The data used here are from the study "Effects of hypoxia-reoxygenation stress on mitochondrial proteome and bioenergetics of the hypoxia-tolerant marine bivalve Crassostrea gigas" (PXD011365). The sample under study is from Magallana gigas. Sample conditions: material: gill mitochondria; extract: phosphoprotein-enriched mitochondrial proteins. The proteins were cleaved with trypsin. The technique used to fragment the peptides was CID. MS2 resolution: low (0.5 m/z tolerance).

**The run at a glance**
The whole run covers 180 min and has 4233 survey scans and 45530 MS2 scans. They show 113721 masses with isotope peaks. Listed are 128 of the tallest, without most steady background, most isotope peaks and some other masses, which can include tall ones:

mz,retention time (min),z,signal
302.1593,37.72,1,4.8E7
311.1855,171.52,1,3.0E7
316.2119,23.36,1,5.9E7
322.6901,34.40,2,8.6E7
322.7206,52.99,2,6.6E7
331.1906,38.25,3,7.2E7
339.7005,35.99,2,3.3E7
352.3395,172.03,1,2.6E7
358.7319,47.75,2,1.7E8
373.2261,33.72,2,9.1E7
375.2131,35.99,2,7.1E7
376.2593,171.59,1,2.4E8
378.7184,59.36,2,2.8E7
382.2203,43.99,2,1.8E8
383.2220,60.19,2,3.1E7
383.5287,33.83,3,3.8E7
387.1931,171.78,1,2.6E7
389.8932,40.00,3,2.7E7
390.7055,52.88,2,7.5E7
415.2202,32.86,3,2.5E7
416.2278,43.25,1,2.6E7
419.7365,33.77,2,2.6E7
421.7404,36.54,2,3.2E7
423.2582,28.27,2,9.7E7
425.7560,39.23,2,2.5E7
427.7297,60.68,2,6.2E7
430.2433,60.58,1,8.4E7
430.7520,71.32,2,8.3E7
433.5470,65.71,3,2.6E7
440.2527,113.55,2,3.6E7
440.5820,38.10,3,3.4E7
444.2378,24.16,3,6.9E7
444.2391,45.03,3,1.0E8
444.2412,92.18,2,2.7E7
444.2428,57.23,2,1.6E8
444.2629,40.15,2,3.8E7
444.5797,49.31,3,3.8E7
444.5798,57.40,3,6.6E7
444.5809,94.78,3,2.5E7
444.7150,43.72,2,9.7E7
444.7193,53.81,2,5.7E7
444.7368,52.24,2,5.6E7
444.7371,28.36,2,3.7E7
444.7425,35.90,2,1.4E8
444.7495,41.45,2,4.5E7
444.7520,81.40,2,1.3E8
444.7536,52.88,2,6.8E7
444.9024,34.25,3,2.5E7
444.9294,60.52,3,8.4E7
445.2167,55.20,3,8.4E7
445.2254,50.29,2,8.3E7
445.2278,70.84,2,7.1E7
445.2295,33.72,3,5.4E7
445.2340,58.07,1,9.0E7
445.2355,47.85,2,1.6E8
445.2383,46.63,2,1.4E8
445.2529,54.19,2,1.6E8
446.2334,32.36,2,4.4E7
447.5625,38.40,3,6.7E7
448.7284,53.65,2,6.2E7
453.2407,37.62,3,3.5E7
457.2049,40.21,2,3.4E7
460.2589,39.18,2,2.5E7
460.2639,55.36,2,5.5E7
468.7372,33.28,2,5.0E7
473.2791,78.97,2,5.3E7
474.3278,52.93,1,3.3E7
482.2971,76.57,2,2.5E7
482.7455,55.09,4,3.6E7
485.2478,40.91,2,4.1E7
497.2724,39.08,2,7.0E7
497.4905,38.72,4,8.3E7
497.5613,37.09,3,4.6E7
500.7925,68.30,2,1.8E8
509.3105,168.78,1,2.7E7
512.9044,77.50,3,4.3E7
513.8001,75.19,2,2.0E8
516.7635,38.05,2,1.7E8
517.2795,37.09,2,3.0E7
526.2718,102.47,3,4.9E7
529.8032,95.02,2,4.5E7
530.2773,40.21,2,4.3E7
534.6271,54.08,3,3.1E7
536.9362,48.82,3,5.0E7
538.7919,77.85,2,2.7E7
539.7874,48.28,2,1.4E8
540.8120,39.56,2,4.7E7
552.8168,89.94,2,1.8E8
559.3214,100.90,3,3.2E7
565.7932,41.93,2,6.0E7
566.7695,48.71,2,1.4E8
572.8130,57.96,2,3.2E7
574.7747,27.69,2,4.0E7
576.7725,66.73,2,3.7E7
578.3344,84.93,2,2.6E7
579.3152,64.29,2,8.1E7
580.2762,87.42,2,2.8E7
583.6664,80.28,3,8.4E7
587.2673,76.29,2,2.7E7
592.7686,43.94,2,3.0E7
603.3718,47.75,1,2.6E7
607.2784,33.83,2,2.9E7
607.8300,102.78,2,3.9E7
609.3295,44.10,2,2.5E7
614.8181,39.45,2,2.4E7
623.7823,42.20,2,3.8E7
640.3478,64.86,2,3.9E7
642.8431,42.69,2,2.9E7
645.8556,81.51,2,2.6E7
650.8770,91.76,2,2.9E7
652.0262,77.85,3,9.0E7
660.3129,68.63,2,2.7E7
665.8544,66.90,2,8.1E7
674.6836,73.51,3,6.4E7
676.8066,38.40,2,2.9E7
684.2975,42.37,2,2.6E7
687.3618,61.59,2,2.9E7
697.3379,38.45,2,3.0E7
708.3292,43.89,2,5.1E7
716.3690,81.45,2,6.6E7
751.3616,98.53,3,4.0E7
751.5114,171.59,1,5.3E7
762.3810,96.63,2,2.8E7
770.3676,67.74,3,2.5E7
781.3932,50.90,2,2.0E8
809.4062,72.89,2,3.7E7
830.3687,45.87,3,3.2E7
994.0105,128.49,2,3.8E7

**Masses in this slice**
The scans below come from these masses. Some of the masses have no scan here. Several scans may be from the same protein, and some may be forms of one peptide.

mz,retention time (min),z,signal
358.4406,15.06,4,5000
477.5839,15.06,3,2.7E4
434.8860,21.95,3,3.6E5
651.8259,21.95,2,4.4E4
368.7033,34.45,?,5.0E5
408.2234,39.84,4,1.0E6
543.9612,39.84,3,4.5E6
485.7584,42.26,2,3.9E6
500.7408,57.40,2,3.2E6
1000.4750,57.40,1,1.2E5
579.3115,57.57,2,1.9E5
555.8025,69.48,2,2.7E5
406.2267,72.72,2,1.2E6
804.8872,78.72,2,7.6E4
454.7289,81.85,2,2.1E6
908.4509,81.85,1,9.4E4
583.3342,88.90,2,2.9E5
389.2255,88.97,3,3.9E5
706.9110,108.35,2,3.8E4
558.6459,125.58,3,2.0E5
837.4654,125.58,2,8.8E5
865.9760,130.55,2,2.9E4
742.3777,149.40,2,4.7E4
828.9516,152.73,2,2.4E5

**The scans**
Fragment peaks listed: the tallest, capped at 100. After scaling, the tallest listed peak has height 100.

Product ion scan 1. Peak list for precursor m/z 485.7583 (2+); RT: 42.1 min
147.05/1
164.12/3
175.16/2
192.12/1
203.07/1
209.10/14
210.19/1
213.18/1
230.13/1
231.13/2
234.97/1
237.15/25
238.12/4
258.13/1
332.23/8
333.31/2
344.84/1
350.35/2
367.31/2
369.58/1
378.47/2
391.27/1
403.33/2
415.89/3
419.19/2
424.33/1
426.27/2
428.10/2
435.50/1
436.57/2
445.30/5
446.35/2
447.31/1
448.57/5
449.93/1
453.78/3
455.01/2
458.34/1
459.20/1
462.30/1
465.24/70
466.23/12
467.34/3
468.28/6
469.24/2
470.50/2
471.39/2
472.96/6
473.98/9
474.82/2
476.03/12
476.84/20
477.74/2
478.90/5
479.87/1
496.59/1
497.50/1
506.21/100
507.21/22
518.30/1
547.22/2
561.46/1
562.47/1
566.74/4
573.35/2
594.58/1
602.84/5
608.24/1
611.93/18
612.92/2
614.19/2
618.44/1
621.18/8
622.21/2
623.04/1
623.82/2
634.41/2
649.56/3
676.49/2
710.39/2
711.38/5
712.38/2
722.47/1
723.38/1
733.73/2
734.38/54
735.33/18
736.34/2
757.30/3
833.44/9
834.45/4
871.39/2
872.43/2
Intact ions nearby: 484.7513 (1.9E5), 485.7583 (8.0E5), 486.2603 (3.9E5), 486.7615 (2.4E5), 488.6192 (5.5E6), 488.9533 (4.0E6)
First choice: HVLDPSFR
Probability: 99%
From: Elongation factor 1-gamma (A0A8W8I0T1, Magallana gigas)
Assignments:
m/z 506.21: y4
m/z 465.24: b4
m/z 734.38: y6
m/z 237.15: b2
m/z 507.21: y4 M+1
m/z 476.84: p-H2O++
m/z 735.33: y6 M+1
m/z 209.10: a2
m/z 466.23: b4 M+1
m/z 833.44: y7
m/z 332.23: b3-H2O
m/z 834.45: y7 M+1
m/z 350.35: b3

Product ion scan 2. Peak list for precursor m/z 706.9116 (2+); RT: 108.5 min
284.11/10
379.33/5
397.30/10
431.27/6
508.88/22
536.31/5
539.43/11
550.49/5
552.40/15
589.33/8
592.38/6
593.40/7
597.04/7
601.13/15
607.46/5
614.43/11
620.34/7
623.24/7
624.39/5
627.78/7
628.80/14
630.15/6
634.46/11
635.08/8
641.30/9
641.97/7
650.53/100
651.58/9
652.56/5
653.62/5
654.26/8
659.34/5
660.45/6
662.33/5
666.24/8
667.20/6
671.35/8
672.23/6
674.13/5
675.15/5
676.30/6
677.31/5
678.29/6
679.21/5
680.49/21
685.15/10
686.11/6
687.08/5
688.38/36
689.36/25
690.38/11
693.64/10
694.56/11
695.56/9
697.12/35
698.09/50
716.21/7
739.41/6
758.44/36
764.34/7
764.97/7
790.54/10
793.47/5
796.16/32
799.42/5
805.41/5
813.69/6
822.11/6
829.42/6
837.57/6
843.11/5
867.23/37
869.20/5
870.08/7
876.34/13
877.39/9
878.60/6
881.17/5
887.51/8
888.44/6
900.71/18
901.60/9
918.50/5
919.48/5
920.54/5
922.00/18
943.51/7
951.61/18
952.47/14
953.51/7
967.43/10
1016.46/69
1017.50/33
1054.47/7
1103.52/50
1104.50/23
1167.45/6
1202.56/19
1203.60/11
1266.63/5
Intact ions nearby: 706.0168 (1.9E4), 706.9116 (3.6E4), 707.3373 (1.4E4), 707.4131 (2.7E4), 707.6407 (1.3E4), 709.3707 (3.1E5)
First choice: IPVSPEGLNFIVK
Probability: 99%
From: Protein kinase domain-containing protein (A0A8W8HW83, Magallana gigas)
Assignments:
m/z 650.53: y12++
m/z 1016.46: y9
m/z 1103.52: y10
m/z 698.09: p-H2O++
m/z 1017.50: y9 M+1
m/z 1104.50: y10 M+1
m/z 508.88: y9++
m/z 680.49: b7
m/z 1202.56: y11
m/z 552.40: y10++
m/z 1203.60: y11 M+1
m/z 790.54: y7
m/z 397.30: b4
m/z 623.24: b6
m/z 1054.47: b10
m/z 620.34: y5
m/z 1167.45: b11
m/z 1266.63: b12
m/z 919.48: y8
m/z 793.47: b8
m/z 662.33: b7-H2O

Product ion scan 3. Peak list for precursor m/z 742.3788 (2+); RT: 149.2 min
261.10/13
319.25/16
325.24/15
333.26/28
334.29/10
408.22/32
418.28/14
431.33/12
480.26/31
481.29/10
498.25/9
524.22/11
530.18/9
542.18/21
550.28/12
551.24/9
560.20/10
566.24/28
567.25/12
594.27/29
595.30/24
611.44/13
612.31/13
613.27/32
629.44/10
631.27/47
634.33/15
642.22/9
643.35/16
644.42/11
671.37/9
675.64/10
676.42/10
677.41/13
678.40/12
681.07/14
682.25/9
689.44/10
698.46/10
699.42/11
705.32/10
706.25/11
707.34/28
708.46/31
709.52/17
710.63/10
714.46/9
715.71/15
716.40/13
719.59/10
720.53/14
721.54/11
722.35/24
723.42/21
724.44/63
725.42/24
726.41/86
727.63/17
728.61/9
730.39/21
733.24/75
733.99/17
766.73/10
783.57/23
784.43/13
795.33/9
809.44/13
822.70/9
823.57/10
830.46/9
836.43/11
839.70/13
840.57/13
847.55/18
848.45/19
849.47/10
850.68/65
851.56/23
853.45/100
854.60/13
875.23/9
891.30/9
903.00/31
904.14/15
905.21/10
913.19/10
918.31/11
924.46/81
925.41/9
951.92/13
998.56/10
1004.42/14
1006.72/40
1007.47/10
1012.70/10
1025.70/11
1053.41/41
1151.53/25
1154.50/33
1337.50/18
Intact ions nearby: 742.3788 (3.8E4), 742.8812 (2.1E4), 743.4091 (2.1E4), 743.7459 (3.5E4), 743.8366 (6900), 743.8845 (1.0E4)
First choice: DTLTEALPYFWK
Probability: 99%
From: Elongation factor 1-gamma (A0A8W8I0T1, Magallana gigas)
Assignments:
m/z 853.45: y6
m/z 726.41: b7-H2O
m/z 924.46: y7
m/z 733.24: p-H2O++
m/z 631.27: b6
m/z 1053.41: y8
m/z 1154.50: y9
m/z 613.27: b6-H2O
m/z 480.26: y3
m/z 333.26: y2
m/z 1151.53: b10
m/z 722.35: y5-H2O
m/z 542.18: b5-H2O
m/z 643.35: y4
m/z 634.33: y10++
m/z 1004.42: b9
m/z 854.60: y6 M+1
m/z 431.33: b4
m/z 836.43: y6-NH3
m/z 481.29: y3 M+1
m/z 560.20: b5
m/z 925.41: y7 M+1

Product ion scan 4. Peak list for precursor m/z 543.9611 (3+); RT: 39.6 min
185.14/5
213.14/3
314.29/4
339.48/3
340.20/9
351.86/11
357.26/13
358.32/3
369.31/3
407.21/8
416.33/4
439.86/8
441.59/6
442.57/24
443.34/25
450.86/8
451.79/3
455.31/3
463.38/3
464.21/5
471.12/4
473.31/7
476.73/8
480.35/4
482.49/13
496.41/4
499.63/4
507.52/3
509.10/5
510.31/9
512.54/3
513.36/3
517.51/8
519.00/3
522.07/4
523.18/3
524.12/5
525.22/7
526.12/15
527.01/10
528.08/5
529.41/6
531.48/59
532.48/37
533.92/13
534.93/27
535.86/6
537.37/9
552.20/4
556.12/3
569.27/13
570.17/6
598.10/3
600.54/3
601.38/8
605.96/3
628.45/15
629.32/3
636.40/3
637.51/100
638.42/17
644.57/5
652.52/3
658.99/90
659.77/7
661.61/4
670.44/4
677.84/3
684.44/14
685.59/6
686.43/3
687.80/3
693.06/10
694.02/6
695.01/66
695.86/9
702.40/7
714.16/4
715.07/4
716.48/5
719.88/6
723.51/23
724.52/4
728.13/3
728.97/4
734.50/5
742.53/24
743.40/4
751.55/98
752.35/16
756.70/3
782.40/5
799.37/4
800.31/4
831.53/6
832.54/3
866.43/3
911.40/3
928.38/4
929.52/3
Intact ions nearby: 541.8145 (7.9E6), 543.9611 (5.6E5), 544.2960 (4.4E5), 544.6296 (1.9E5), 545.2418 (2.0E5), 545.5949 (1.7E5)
First choice: KLDPN(+0.98)TEETKNLVK
Probability: 98%
From: Elongation factor 1-gamma (A0A8W8I0T1, Magallana gigas)
Assignments:
m/z 637.51: y11++
m/z 751.55: y13++
m/z 695.01: y12++
m/z 531.48: y9++
m/z 742.53: b13++ or y13-H2O++
m/z 357.26: b3
m/z 569.27: b5
m/z 351.86: y6++
m/z 693.06: b12++
m/z 340.20: b3-NH3
m/z 601.38: y5
m/z 702.40: y6
m/z 473.31: y4
m/z 570.17: b5 M+1
m/z 831.53: y7
m/z 928.38: b8
m/z 799.37: b7
m/z 670.44: b6
m/z 832.54: y7 M+1
m/z 358.32: b3 M+1

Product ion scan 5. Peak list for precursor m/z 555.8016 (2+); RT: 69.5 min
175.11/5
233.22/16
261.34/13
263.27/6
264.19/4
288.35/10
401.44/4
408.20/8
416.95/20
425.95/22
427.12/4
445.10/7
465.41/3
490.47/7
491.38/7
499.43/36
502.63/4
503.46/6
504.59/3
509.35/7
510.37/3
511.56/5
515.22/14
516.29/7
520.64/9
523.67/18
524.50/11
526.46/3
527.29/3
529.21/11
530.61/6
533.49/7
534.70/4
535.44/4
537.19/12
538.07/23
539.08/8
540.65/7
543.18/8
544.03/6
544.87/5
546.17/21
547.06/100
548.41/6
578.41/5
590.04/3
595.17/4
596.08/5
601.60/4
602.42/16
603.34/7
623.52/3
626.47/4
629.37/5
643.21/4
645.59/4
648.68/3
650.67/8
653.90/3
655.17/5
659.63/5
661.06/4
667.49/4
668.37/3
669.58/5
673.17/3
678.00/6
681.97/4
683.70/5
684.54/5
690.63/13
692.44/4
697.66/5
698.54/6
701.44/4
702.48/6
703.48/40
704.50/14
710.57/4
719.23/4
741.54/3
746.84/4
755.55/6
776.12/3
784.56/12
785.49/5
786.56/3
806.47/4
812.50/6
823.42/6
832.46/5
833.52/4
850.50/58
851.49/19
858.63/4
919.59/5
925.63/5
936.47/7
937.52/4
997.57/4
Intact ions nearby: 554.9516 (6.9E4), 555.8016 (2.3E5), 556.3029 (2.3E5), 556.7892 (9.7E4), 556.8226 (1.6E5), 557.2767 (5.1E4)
First choice: IFM(+15.99)TSNLIR
Probability: 99%
From: Elongation factor 1-gamma (A0A8W8I0T1, Magallana gigas)
Assignments:
m/z 547.06: p-H2O++
m/z 850.50: y7
m/z 703.48: y6
m/z 499.43: y8++
m/z 425.95: y7++
m/z 416.95: y7-H2O++
m/z 851.49: y7 M+1
m/z 233.22: a2
m/z 602.42: y5
m/z 704.50: y6 M+1
m/z 261.34: b2
m/z 288.35: y2
m/z 408.20: b3
m/z 936.47: b8
m/z 603.34: y5 M+1
m/z 509.35: b4
m/z 823.42: b7
m/z 175.11: y1
m/z 832.46: y7-H2O
m/z 919.59: b8-NH3
m/z 806.47: b7-NH3
m/z 401.44: y3
m/z 937.52: b8 M+1
m/z 997.57: y8
m/z 692.44: b6-H2O
m/z 510.37: b4 M+1

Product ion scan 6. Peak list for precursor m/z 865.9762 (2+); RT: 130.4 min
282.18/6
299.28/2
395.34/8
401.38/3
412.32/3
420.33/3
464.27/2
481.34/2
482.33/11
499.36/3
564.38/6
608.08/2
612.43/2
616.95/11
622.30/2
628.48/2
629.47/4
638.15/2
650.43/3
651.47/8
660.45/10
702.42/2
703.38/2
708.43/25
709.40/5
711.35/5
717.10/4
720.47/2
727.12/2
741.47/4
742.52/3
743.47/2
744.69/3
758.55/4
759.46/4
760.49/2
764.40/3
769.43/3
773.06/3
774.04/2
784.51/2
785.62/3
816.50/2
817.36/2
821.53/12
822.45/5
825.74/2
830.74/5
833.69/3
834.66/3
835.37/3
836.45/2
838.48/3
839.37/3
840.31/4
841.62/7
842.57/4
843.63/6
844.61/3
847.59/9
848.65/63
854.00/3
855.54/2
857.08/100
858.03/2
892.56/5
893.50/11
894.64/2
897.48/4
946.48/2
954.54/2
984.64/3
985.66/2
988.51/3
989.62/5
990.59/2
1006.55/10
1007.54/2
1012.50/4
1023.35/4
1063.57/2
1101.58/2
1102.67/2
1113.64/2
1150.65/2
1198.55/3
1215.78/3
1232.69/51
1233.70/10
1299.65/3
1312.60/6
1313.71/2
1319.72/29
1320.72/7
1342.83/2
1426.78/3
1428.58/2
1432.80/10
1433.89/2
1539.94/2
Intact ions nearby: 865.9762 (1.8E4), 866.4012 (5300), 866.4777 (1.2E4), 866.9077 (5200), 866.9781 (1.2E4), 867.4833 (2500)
First choice: (+57.02)-QLLSPENALGSYLIR
Probability: 50%
From: Tyrosine-protein kinase (A0A8W8LFJ7, Magallana gigas), if the peptide is right
Assignments:
m/z 857.08: p-H2O++
m/z 1232.69: y11
m/z 1319.72: y12
m/z 708.43: y6 or b6-NH3
m/z 821.53: y7
m/z 616.95: y11++
m/z 893.50: b8-NH3
m/z 482.33: b4-NH3
m/z 1432.80: y13
m/z 1006.55: y9
m/z 660.45: y12++
m/z 1233.70: y11 M+1
m/z 651.47: y5
m/z 395.34: b3-NH3
m/z 1320.72: y12 M+1
m/z 1312.60: b12-H2O
m/z 564.38: y4
m/z 282.18: b2-NH3
m/z 989.62: y9-NH3
m/z 839.37: b7
m/z 1426.78: b13-NH3
m/z 988.51: y9-H2O
m/z 499.36: b4
m/z 401.38: y3
m/z 412.32: b3
m/z 1063.57: b10-NH3
m/z 1433.89: y13 M+1
m/z 894.64: b8-NH3 M+1
m/z 990.59: y9-NH3 M+1
m/z 1007.54: y9 M+1
m/z 481.34: b4-H2O

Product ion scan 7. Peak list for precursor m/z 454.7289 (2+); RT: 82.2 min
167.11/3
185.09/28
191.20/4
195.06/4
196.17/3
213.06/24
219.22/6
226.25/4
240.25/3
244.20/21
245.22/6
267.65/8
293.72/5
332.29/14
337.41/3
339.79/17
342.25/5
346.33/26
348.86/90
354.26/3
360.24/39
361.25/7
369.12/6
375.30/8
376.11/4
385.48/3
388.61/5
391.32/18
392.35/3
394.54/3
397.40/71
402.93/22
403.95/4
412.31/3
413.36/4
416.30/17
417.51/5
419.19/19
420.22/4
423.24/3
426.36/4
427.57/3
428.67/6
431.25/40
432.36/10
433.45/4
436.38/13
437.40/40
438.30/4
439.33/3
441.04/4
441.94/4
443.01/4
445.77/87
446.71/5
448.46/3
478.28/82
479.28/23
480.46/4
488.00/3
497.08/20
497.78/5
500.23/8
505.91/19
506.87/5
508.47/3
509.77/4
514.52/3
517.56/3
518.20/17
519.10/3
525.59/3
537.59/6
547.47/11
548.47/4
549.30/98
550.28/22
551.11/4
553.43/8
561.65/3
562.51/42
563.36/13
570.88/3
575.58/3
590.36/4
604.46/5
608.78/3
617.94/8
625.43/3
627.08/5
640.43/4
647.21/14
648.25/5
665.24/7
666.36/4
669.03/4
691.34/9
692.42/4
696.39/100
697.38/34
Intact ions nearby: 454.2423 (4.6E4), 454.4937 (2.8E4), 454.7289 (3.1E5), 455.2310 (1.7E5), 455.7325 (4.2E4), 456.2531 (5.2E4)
First choice: DPFASFPK
Probability: 99%
From: Elongation factor 1-gamma (A0A8W8I0T1, Magallana gigas)
Assignments:
m/z 696.39: y6
m/z 549.30: y5
m/z 348.86: y6++
m/z 445.77: p-H2O++
m/z 478.28: y4
m/z 397.40: y7++
m/z 431.25: b4
m/z 360.24: b3
m/z 697.38: y6 M+1
m/z 185.09: a2
m/z 213.06: b2
m/z 479.28: y4 M+1
m/z 550.28: y5 M+1
m/z 244.20: y2
m/z 391.32: y3
m/z 518.20: b5
m/z 332.29: a3
m/z 647.21: b6-H2O
m/z 432.36: b4 M+1
m/z 500.23: b5-H2O
m/z 361.25: b3 M+1
m/z 665.24: b6
m/z 342.25: b3-H2O
m/z 648.25: b6-H2O M+1
m/z 666.36: b6 M+1
m/z 195.06: b2-H2O
m/z 519.10: b5 M+1
m/z 392.35: y3 M+1

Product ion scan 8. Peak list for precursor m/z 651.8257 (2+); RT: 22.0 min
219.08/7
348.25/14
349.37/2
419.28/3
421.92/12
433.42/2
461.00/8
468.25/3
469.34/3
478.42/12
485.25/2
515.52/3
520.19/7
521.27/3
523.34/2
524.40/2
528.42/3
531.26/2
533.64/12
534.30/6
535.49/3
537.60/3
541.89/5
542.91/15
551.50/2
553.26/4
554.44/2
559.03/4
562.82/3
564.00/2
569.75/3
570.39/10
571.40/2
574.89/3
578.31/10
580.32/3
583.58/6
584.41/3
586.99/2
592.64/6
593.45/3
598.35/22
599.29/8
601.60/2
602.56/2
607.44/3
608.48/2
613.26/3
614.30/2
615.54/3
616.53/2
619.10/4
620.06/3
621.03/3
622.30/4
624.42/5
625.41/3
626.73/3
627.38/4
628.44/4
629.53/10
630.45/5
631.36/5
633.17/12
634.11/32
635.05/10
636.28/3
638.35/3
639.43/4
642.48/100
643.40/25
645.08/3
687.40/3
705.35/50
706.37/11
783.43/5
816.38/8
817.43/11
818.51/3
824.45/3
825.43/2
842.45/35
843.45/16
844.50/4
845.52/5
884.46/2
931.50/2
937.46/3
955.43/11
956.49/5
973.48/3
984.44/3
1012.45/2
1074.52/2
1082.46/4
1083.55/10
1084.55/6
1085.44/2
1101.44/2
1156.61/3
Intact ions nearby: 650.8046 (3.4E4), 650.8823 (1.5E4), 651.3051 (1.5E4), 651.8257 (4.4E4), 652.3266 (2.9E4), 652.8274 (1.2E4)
First choice: FAELHGQTAGSGK
Probability: 99%
From: Elongation factor 1-gamma (A0A8W8I0T1, Magallana gigas)
Assignments:
m/z 642.48: p-H2O++
m/z 705.35: y8
m/z 842.45: y9
m/z 598.35: b5
m/z 843.45: y9 M+1
m/z 542.91: y11++
m/z 348.25: y4 or b3
m/z 478.42: y10++ or b9++
m/z 421.92: y9++
m/z 706.37: y8 M+1
m/z 955.43: y10 or b9
m/z 570.39: a5
m/z 578.31: y12++
m/z 599.29: b5 M+1
m/z 520.19: y6
m/z 219.08: b2
m/z 783.43: b7
m/z 1082.46: b11-NH3
m/z 1156.61: b12
m/z 419.28: y5
m/z 824.45: y9-H2O
m/z 521.27: y6 M+1
m/z 687.40: y8-H2O
m/z 580.32: b5-H2O
m/z 884.46: b8
m/z 1012.45: b10

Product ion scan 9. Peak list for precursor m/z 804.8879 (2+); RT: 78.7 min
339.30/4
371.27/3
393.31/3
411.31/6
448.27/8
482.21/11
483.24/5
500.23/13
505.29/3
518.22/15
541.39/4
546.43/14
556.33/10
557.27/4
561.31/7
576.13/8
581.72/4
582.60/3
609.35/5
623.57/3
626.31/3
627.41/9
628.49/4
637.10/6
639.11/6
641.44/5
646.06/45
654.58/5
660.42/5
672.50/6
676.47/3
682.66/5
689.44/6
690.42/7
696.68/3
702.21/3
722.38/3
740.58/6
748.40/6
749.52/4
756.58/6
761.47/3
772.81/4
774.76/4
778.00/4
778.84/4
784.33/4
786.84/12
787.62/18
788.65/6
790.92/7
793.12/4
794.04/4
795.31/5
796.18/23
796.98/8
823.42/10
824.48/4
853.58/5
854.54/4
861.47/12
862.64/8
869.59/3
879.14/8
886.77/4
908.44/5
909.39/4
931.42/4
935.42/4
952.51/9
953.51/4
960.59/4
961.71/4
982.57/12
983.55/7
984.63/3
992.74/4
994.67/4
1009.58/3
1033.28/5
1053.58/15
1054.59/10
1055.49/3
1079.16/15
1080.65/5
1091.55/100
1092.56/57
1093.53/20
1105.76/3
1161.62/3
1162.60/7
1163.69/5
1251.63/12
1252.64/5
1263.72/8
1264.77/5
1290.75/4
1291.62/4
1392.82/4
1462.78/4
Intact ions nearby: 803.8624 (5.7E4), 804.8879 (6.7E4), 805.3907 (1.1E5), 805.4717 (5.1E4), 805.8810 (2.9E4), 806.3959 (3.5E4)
First choice: ESETAPGNYVLC(+71.04)VR
Probability: 70%
From: Tyrosine-protein kinase (A0A8W8LFJ7, Magallana gigas), if the peptide is right
Assignments:
m/z 1091.55: y9
m/z 1092.56: y9 M+1
m/z 796.18: p-H2O++
m/z 518.22: b5
m/z 546.43: y9++
m/z 500.23: b5-H2O
m/z 823.42: y6
m/z 1263.72: y11
m/z 448.27: y3
m/z 1162.60: y10
m/z 561.31: y4
m/z 660.42: y5
m/z 1163.69: y10 M+1
m/z 1264.77: y11 M+1
m/z 1462.78: y13-NH3
m/z 824.48: y6 M+1
m/z 931.42: b9-H2O
m/z 1161.62: b11

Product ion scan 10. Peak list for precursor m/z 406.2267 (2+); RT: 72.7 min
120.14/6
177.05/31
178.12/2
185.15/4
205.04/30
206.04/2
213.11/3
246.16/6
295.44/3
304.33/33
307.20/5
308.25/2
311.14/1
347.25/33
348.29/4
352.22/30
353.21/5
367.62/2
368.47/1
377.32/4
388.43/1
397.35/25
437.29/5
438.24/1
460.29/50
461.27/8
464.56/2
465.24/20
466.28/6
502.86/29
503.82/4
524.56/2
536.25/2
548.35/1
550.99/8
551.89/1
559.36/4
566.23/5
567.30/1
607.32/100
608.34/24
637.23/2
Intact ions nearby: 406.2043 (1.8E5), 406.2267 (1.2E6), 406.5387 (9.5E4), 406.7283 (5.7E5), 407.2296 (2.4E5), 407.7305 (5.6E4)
First choice: GFFITAR
Probability: 99%
From: Tyrosine-protein kinase (A0A8W8LFJ7, Magallana gigas)
Assignments:
m/z 607.32: y5
m/z 460.29: y4
m/z 347.25: y3
m/z 304.33: y5++
m/z 177.05: a2
m/z 205.04: b2
m/z 352.22: b3
m/z 397.35: p-H2O++
m/z 608.34: y5 M+1
m/z 465.24: b4
m/z 461.27: y4 M+1
m/z 120.14: immonium F
m/z 466.28: b4 M+1
m/z 246.16: y2
m/z 353.21: b3 M+1
m/z 566.23: b5
m/z 437.29: a4
m/z 567.30: b5 M+1

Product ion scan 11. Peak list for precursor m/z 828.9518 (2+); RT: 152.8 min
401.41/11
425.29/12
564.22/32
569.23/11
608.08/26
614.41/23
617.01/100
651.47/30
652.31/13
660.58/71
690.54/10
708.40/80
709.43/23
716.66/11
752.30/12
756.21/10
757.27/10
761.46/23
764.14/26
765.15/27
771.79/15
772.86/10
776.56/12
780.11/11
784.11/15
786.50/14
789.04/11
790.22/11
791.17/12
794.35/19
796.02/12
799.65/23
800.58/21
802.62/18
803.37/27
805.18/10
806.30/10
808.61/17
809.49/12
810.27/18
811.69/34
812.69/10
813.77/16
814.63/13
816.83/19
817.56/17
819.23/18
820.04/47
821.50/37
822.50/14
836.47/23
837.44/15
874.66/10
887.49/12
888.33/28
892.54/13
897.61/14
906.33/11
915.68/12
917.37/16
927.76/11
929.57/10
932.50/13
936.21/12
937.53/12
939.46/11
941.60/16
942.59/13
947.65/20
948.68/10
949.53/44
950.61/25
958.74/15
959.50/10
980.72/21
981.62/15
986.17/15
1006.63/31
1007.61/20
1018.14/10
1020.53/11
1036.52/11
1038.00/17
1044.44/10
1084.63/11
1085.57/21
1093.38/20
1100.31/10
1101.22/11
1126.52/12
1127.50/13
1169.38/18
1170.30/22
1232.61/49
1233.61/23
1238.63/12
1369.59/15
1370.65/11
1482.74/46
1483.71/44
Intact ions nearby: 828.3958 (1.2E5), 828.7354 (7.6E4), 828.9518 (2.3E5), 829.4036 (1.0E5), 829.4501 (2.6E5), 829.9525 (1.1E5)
First choice: (-17.03)-QLLSPENALGSYLIR
Probability: 99%
From: Tyrosine-protein kinase (A0A8W8LFJ7, Magallana gigas)
Assignments:
m/z 617.01: y11++
m/z 708.40: y6
m/z 660.58: y12++
m/z 1232.61: y11
m/z 820.04: p-H2O++
m/z 1482.74: b14
m/z 949.53: b9
m/z 1483.71: b14 M+1
m/z 821.50: y7
m/z 564.22: y4
m/z 1006.63: y9
m/z 651.47: y5 or b6
m/z 950.61: b9 M+1
m/z 709.43: y6 M+1
m/z 1233.61: y11 M+1
m/z 836.47: b8
m/z 1007.61: y9 M+1
m/z 1369.59: b13
m/z 837.44: b8 M+1
m/z 822.50: y7 M+1
m/z 892.54: y8
m/z 932.50: b9-NH3
m/z 1238.63: b12-H2O
m/z 425.29: b4
m/z 401.41: y3
m/z 1370.65: b13 M+1

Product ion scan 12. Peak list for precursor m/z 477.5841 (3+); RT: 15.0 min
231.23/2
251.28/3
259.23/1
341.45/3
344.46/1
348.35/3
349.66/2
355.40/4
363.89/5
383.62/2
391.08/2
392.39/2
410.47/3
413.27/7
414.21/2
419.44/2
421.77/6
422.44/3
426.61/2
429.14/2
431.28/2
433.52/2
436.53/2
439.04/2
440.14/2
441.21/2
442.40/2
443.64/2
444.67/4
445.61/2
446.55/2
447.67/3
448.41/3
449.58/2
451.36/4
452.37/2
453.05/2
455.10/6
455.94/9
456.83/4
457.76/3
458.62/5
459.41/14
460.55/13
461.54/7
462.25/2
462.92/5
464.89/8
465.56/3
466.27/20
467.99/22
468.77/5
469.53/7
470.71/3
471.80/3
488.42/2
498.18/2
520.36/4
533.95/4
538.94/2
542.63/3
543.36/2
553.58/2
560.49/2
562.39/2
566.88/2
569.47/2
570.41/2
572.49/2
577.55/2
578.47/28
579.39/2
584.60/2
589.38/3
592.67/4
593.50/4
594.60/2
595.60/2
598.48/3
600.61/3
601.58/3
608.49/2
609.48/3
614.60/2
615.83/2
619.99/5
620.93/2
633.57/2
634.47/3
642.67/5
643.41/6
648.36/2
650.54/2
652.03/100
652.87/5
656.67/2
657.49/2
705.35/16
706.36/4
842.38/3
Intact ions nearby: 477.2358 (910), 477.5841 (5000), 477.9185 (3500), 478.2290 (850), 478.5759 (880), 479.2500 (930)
Compared with scan 8, this peptide measures about 128.09 Da heavier. Shared peaks include scan 8's y6, y8, y9 and y12++.
First choice: KFAELHGQTAGSGK
Probability: 99%
From: Elongation factor 1-gamma (A0A8W8I0T1, Magallana gigas)
Assignments:
m/z 652.03: y13++
m/z 578.47: y12++
m/z 705.35: y8
m/z 459.41: b4-NH3
m/z 706.36: y8 M+1
m/z 520.36: y6
m/z 842.38: y9
m/z 589.38: b5
m/z 648.36: y7

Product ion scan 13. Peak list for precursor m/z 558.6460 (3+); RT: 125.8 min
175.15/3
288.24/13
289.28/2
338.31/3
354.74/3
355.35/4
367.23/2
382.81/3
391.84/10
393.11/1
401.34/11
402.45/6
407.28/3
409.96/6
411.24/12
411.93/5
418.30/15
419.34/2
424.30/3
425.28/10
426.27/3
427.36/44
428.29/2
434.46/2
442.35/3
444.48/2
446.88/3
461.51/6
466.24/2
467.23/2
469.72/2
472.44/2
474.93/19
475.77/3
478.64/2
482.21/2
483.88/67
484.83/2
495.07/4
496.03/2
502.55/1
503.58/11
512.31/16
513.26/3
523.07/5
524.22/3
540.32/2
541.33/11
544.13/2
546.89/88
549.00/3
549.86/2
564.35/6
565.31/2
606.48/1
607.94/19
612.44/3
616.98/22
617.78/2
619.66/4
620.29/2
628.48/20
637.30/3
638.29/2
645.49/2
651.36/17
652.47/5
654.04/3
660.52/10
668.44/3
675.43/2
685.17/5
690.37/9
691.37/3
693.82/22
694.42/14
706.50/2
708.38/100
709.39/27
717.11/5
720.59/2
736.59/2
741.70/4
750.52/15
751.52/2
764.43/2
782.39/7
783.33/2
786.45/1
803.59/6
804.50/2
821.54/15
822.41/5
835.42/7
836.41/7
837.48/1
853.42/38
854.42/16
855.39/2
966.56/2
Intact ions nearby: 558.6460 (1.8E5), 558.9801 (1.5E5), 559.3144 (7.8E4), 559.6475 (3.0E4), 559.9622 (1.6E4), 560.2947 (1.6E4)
Relative to scan 11, this peptide measures about 17.03 Da heavier. Recurring here: scan 11's y3, y4, y6, y7, y11++ and y12++. Moved by the same mass: that scan's b4 to 442.35, b8 to 853.42, b9 to 966.56.
First choice: QLLSPENALGSYLIR
Probability: 99%
From: Tyrosine-protein kinase (A0A8W8LFJ7, Magallana gigas)
Assignments:
m/z 708.38: y6
m/z 546.89: b11-H2O++
m/z 483.88: b9++
m/z 427.36: b8++
m/z 853.42: b8
m/z 709.39: y6 M+1
m/z 693.82: b13++
m/z 616.98: y11++
m/z 628.48: b12-H2O++
m/z 607.94: y11-H2O++
m/z 474.93: b9-H2O++
m/z 651.36: y5
m/z 512.31: b10++
m/z 854.42: b8 M+1
m/z 750.52: b14++
m/z 821.54: y7
m/z 418.30: b8-H2O++
m/z 288.24: y2
m/z 411.24: y7++
m/z 401.34: y3
m/z 391.84: b7++
m/z 660.52: y12++
m/z 425.28: b4-NH3
m/z 690.37: y6-H2O
m/z 782.39: b7
m/z 835.42: b8-H2O
m/z 564.35: y4
m/z 652.47: y5 M+1
m/z 822.41: y7 M+1
m/z 668.44: b6
m/z 637.30: b12++
m/z 442.35: b4
m/z 426.27: b4-NH3 M+1
m/z 175.15: y1
m/z 446.88: y8++
m/z 424.30: b4-H2O
m/z 783.33: b7 M+1
m/z 565.31: y4 M+1
m/z 966.56: b9

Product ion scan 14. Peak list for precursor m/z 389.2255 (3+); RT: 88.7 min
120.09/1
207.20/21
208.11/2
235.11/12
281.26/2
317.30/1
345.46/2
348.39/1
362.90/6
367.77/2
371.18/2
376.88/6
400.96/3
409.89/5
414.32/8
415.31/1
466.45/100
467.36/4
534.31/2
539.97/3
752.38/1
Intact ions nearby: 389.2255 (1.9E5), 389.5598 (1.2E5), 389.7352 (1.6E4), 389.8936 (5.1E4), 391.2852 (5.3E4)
First choice: SFLEKFPLGK
Probability: 99%
From: Elongation factor 1-gamma (A0A8W8I0T1, Magallana gigas)
Assignments:
m/z 466.45: y8++
m/z 207.20: a2
m/z 235.11: b2
m/z 414.32: y4
m/z 376.88: b6++
m/z 409.89: y7++
m/z 400.96: y7-H2O++
m/z 539.97: y9++
m/z 367.77: b6-H2O++
m/z 752.38: b6
m/z 317.30: y3
m/z 120.09: immonium F
m/z 415.31: y4 M+1

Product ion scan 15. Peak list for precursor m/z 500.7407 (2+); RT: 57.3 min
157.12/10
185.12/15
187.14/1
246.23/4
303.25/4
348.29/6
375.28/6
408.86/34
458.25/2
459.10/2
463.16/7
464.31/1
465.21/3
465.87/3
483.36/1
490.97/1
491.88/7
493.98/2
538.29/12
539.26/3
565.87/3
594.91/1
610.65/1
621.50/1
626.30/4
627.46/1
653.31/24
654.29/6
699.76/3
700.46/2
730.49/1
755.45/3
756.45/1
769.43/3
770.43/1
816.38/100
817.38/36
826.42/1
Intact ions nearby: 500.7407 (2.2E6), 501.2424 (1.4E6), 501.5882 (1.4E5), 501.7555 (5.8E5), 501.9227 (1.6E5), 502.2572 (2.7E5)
First choice: ALYDYEAR
Probability: 99%
From: Tyrosine-protein kinase (A0A8W8LFJ7, Magallana gigas)
Assignments:
m/z 816.38: y6
m/z 817.38: y6 M+1
m/z 408.86: y6++
m/z 653.31: y5
m/z 185.12: b2
m/z 538.29: y4
m/z 157.12: a2 or y1-H2O
m/z 463.16: b4
m/z 491.88: p-H2O++
m/z 654.29: y5 M+1
m/z 348.29: b3
m/z 375.28: y3
m/z 246.23: y2
m/z 626.30: b5
m/z 539.26: y4 M+1
m/z 755.45: b6
m/z 465.21: y7++
m/z 826.42: b7
m/z 464.31: b4 M+1
m/z 627.46: b5 M+1
m/z 756.45: b6 M+1

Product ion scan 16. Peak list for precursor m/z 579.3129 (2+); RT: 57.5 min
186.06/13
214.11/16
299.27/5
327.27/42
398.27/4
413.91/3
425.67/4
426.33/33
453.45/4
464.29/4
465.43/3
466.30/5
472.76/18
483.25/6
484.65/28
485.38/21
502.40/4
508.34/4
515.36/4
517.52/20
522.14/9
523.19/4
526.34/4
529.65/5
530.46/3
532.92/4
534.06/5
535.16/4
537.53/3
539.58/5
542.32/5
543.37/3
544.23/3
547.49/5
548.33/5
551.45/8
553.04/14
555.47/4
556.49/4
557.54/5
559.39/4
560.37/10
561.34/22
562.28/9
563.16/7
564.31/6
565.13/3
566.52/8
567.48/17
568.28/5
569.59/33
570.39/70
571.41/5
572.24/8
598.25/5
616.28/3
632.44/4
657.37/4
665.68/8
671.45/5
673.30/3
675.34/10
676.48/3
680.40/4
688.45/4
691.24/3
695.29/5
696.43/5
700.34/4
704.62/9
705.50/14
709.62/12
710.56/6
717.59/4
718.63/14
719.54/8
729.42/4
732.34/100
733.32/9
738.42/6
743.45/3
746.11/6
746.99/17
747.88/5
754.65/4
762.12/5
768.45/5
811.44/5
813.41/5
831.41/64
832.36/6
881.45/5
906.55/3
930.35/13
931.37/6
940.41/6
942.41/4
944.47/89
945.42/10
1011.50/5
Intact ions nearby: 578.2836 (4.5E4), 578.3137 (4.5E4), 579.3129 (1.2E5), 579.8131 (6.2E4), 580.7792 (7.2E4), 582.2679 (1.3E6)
First choice: NVLVGDN(+0.98)NLAK
Probability: 40%
Also possible: NVLVGDN(+0.98)NIAK (40%); NVLVGDNN(+0.98)LAK (20%)
From: Tyrosine-protein kinase (A0A8W8LFJ7, Magallana gigas)
Assignments for the first candidate:
m/z 732.34: y7
m/z 944.47: y9
m/z 570.39: p-H2O++
m/z 831.41: y8
m/z 327.27: b3
m/z 426.33: b4
m/z 472.76: y9++
m/z 214.11: b2
m/z 186.06: a2
m/z 560.37: y5
m/z 675.34: y6
m/z 945.42: y9 M+1
m/z 733.32: y7 M+1
m/z 832.36: y8 M+1
m/z 940.41: b9
m/z 483.25: b5
m/z 466.30: b5-NH3
m/z 299.27: a3
m/z 1011.50: b10
m/z 695.29: b7-H2O
m/z 813.41: y8-H2O
m/z 598.25: b6
m/z 398.27: a4
m/z 657.37: y6-H2O
m/z 676.48: y6 M+1

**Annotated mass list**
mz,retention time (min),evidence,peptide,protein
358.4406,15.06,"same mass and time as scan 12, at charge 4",KFAELHGQTAGSGK,Elongation factor 1-gamma (A0A8W8I0T1)
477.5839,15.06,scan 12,KFAELHGQTAGSGK,Elongation factor 1-gamma (A0A8W8I0T1)
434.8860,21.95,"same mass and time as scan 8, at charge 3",FAELHGQTAGSGK,Elongation factor 1-gamma (A0A8W8I0T1)
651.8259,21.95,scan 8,FAELHGQTAGSGK,Elongation factor 1-gamma (A0A8W8I0T1)
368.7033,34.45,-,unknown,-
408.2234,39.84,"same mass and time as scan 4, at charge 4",KLDPN(+0.98)TEETKNLVK,Elongation factor 1-gamma (A0A8W8I0T1)
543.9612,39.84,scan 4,KLDPN(+0.98)TEETKNLVK,Elongation factor 1-gamma (A0A8W8I0T1)
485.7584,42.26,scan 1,HVLDPSFR,Elongation factor 1-gamma (A0A8W8I0T1)
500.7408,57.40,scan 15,ALYDYEAR,Tyrosine-protein kinase (A0A8W8LFJ7)
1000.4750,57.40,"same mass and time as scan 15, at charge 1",ALYDYEAR,Tyrosine-protein kinase (A0A8W8LFJ7)
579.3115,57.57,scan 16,NVLVGDN(+0.98)NLAK (site uncertain),Tyrosine-protein kinase (A0A8W8LFJ7)
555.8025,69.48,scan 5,IFM(+15.99)TSNLIR,Elongation factor 1-gamma (A0A8W8I0T1)
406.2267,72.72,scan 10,GFFITAR,Tyrosine-protein kinase (A0A8W8LFJ7)
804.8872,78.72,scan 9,ESETAPGNYVLC(+71.04)VR (uncertain),"Tyrosine-protein kinase (A0A8W8LFJ7), if the peptide is right"
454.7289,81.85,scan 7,DPFASFPK,Elongation factor 1-gamma (A0A8W8I0T1)
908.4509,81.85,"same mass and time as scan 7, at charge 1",DPFASFPK,Elongation factor 1-gamma (A0A8W8I0T1)
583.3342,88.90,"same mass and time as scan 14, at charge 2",SFLEKFPLGK,Elongation factor 1-gamma (A0A8W8I0T1)
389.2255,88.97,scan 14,SFLEKFPLGK,Elongation factor 1-gamma (A0A8W8I0T1)
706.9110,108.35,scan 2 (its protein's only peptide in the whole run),IPVSPEGLNFIVK,Protein kinase domain-containing protein (A0A8W8HW83) (rests on one peptide)
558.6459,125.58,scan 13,QLLSPENALGSYLIR,Tyrosine-protein kinase (A0A8W8LFJ7)
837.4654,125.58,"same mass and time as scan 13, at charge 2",QLLSPENALGSYLIR,Tyrosine-protein kinase (A0A8W8LFJ7)
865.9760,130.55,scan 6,(+57.02)-QLLSPENALGSYLIR (uncertain),"Tyrosine-protein kinase (A0A8W8LFJ7), if the peptide is right"
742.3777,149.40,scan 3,DTLTEALPYFWK,Elongation factor 1-gamma (A0A8W8I0T1)
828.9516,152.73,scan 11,(-17.03)-QLLSPENALGSYLIR,Tyrosine-protein kinase (A0A8W8LFJ7)

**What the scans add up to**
- Scans 1, 3, 4, 5, 7, 8, 12 and 14: 8 peptides of Elongation factor 1-gamma (A0A8W8I0T1, Magallana gigas). These scans cover residues 45-54, 171-178, 217-230, 262-269, 285-296, 319-327 and 385-398 of its 419 residues.
- Scans 10, 11, 13, 15 and 16: 4 peptides of Tyrosine-protein kinase (A0A8W8LFJ7, Magallana gigas). These scans cover residues 55-62, 131-145, 182-188 and 362-372 of its 504 residues. Scans 6 and 9 may belong here too.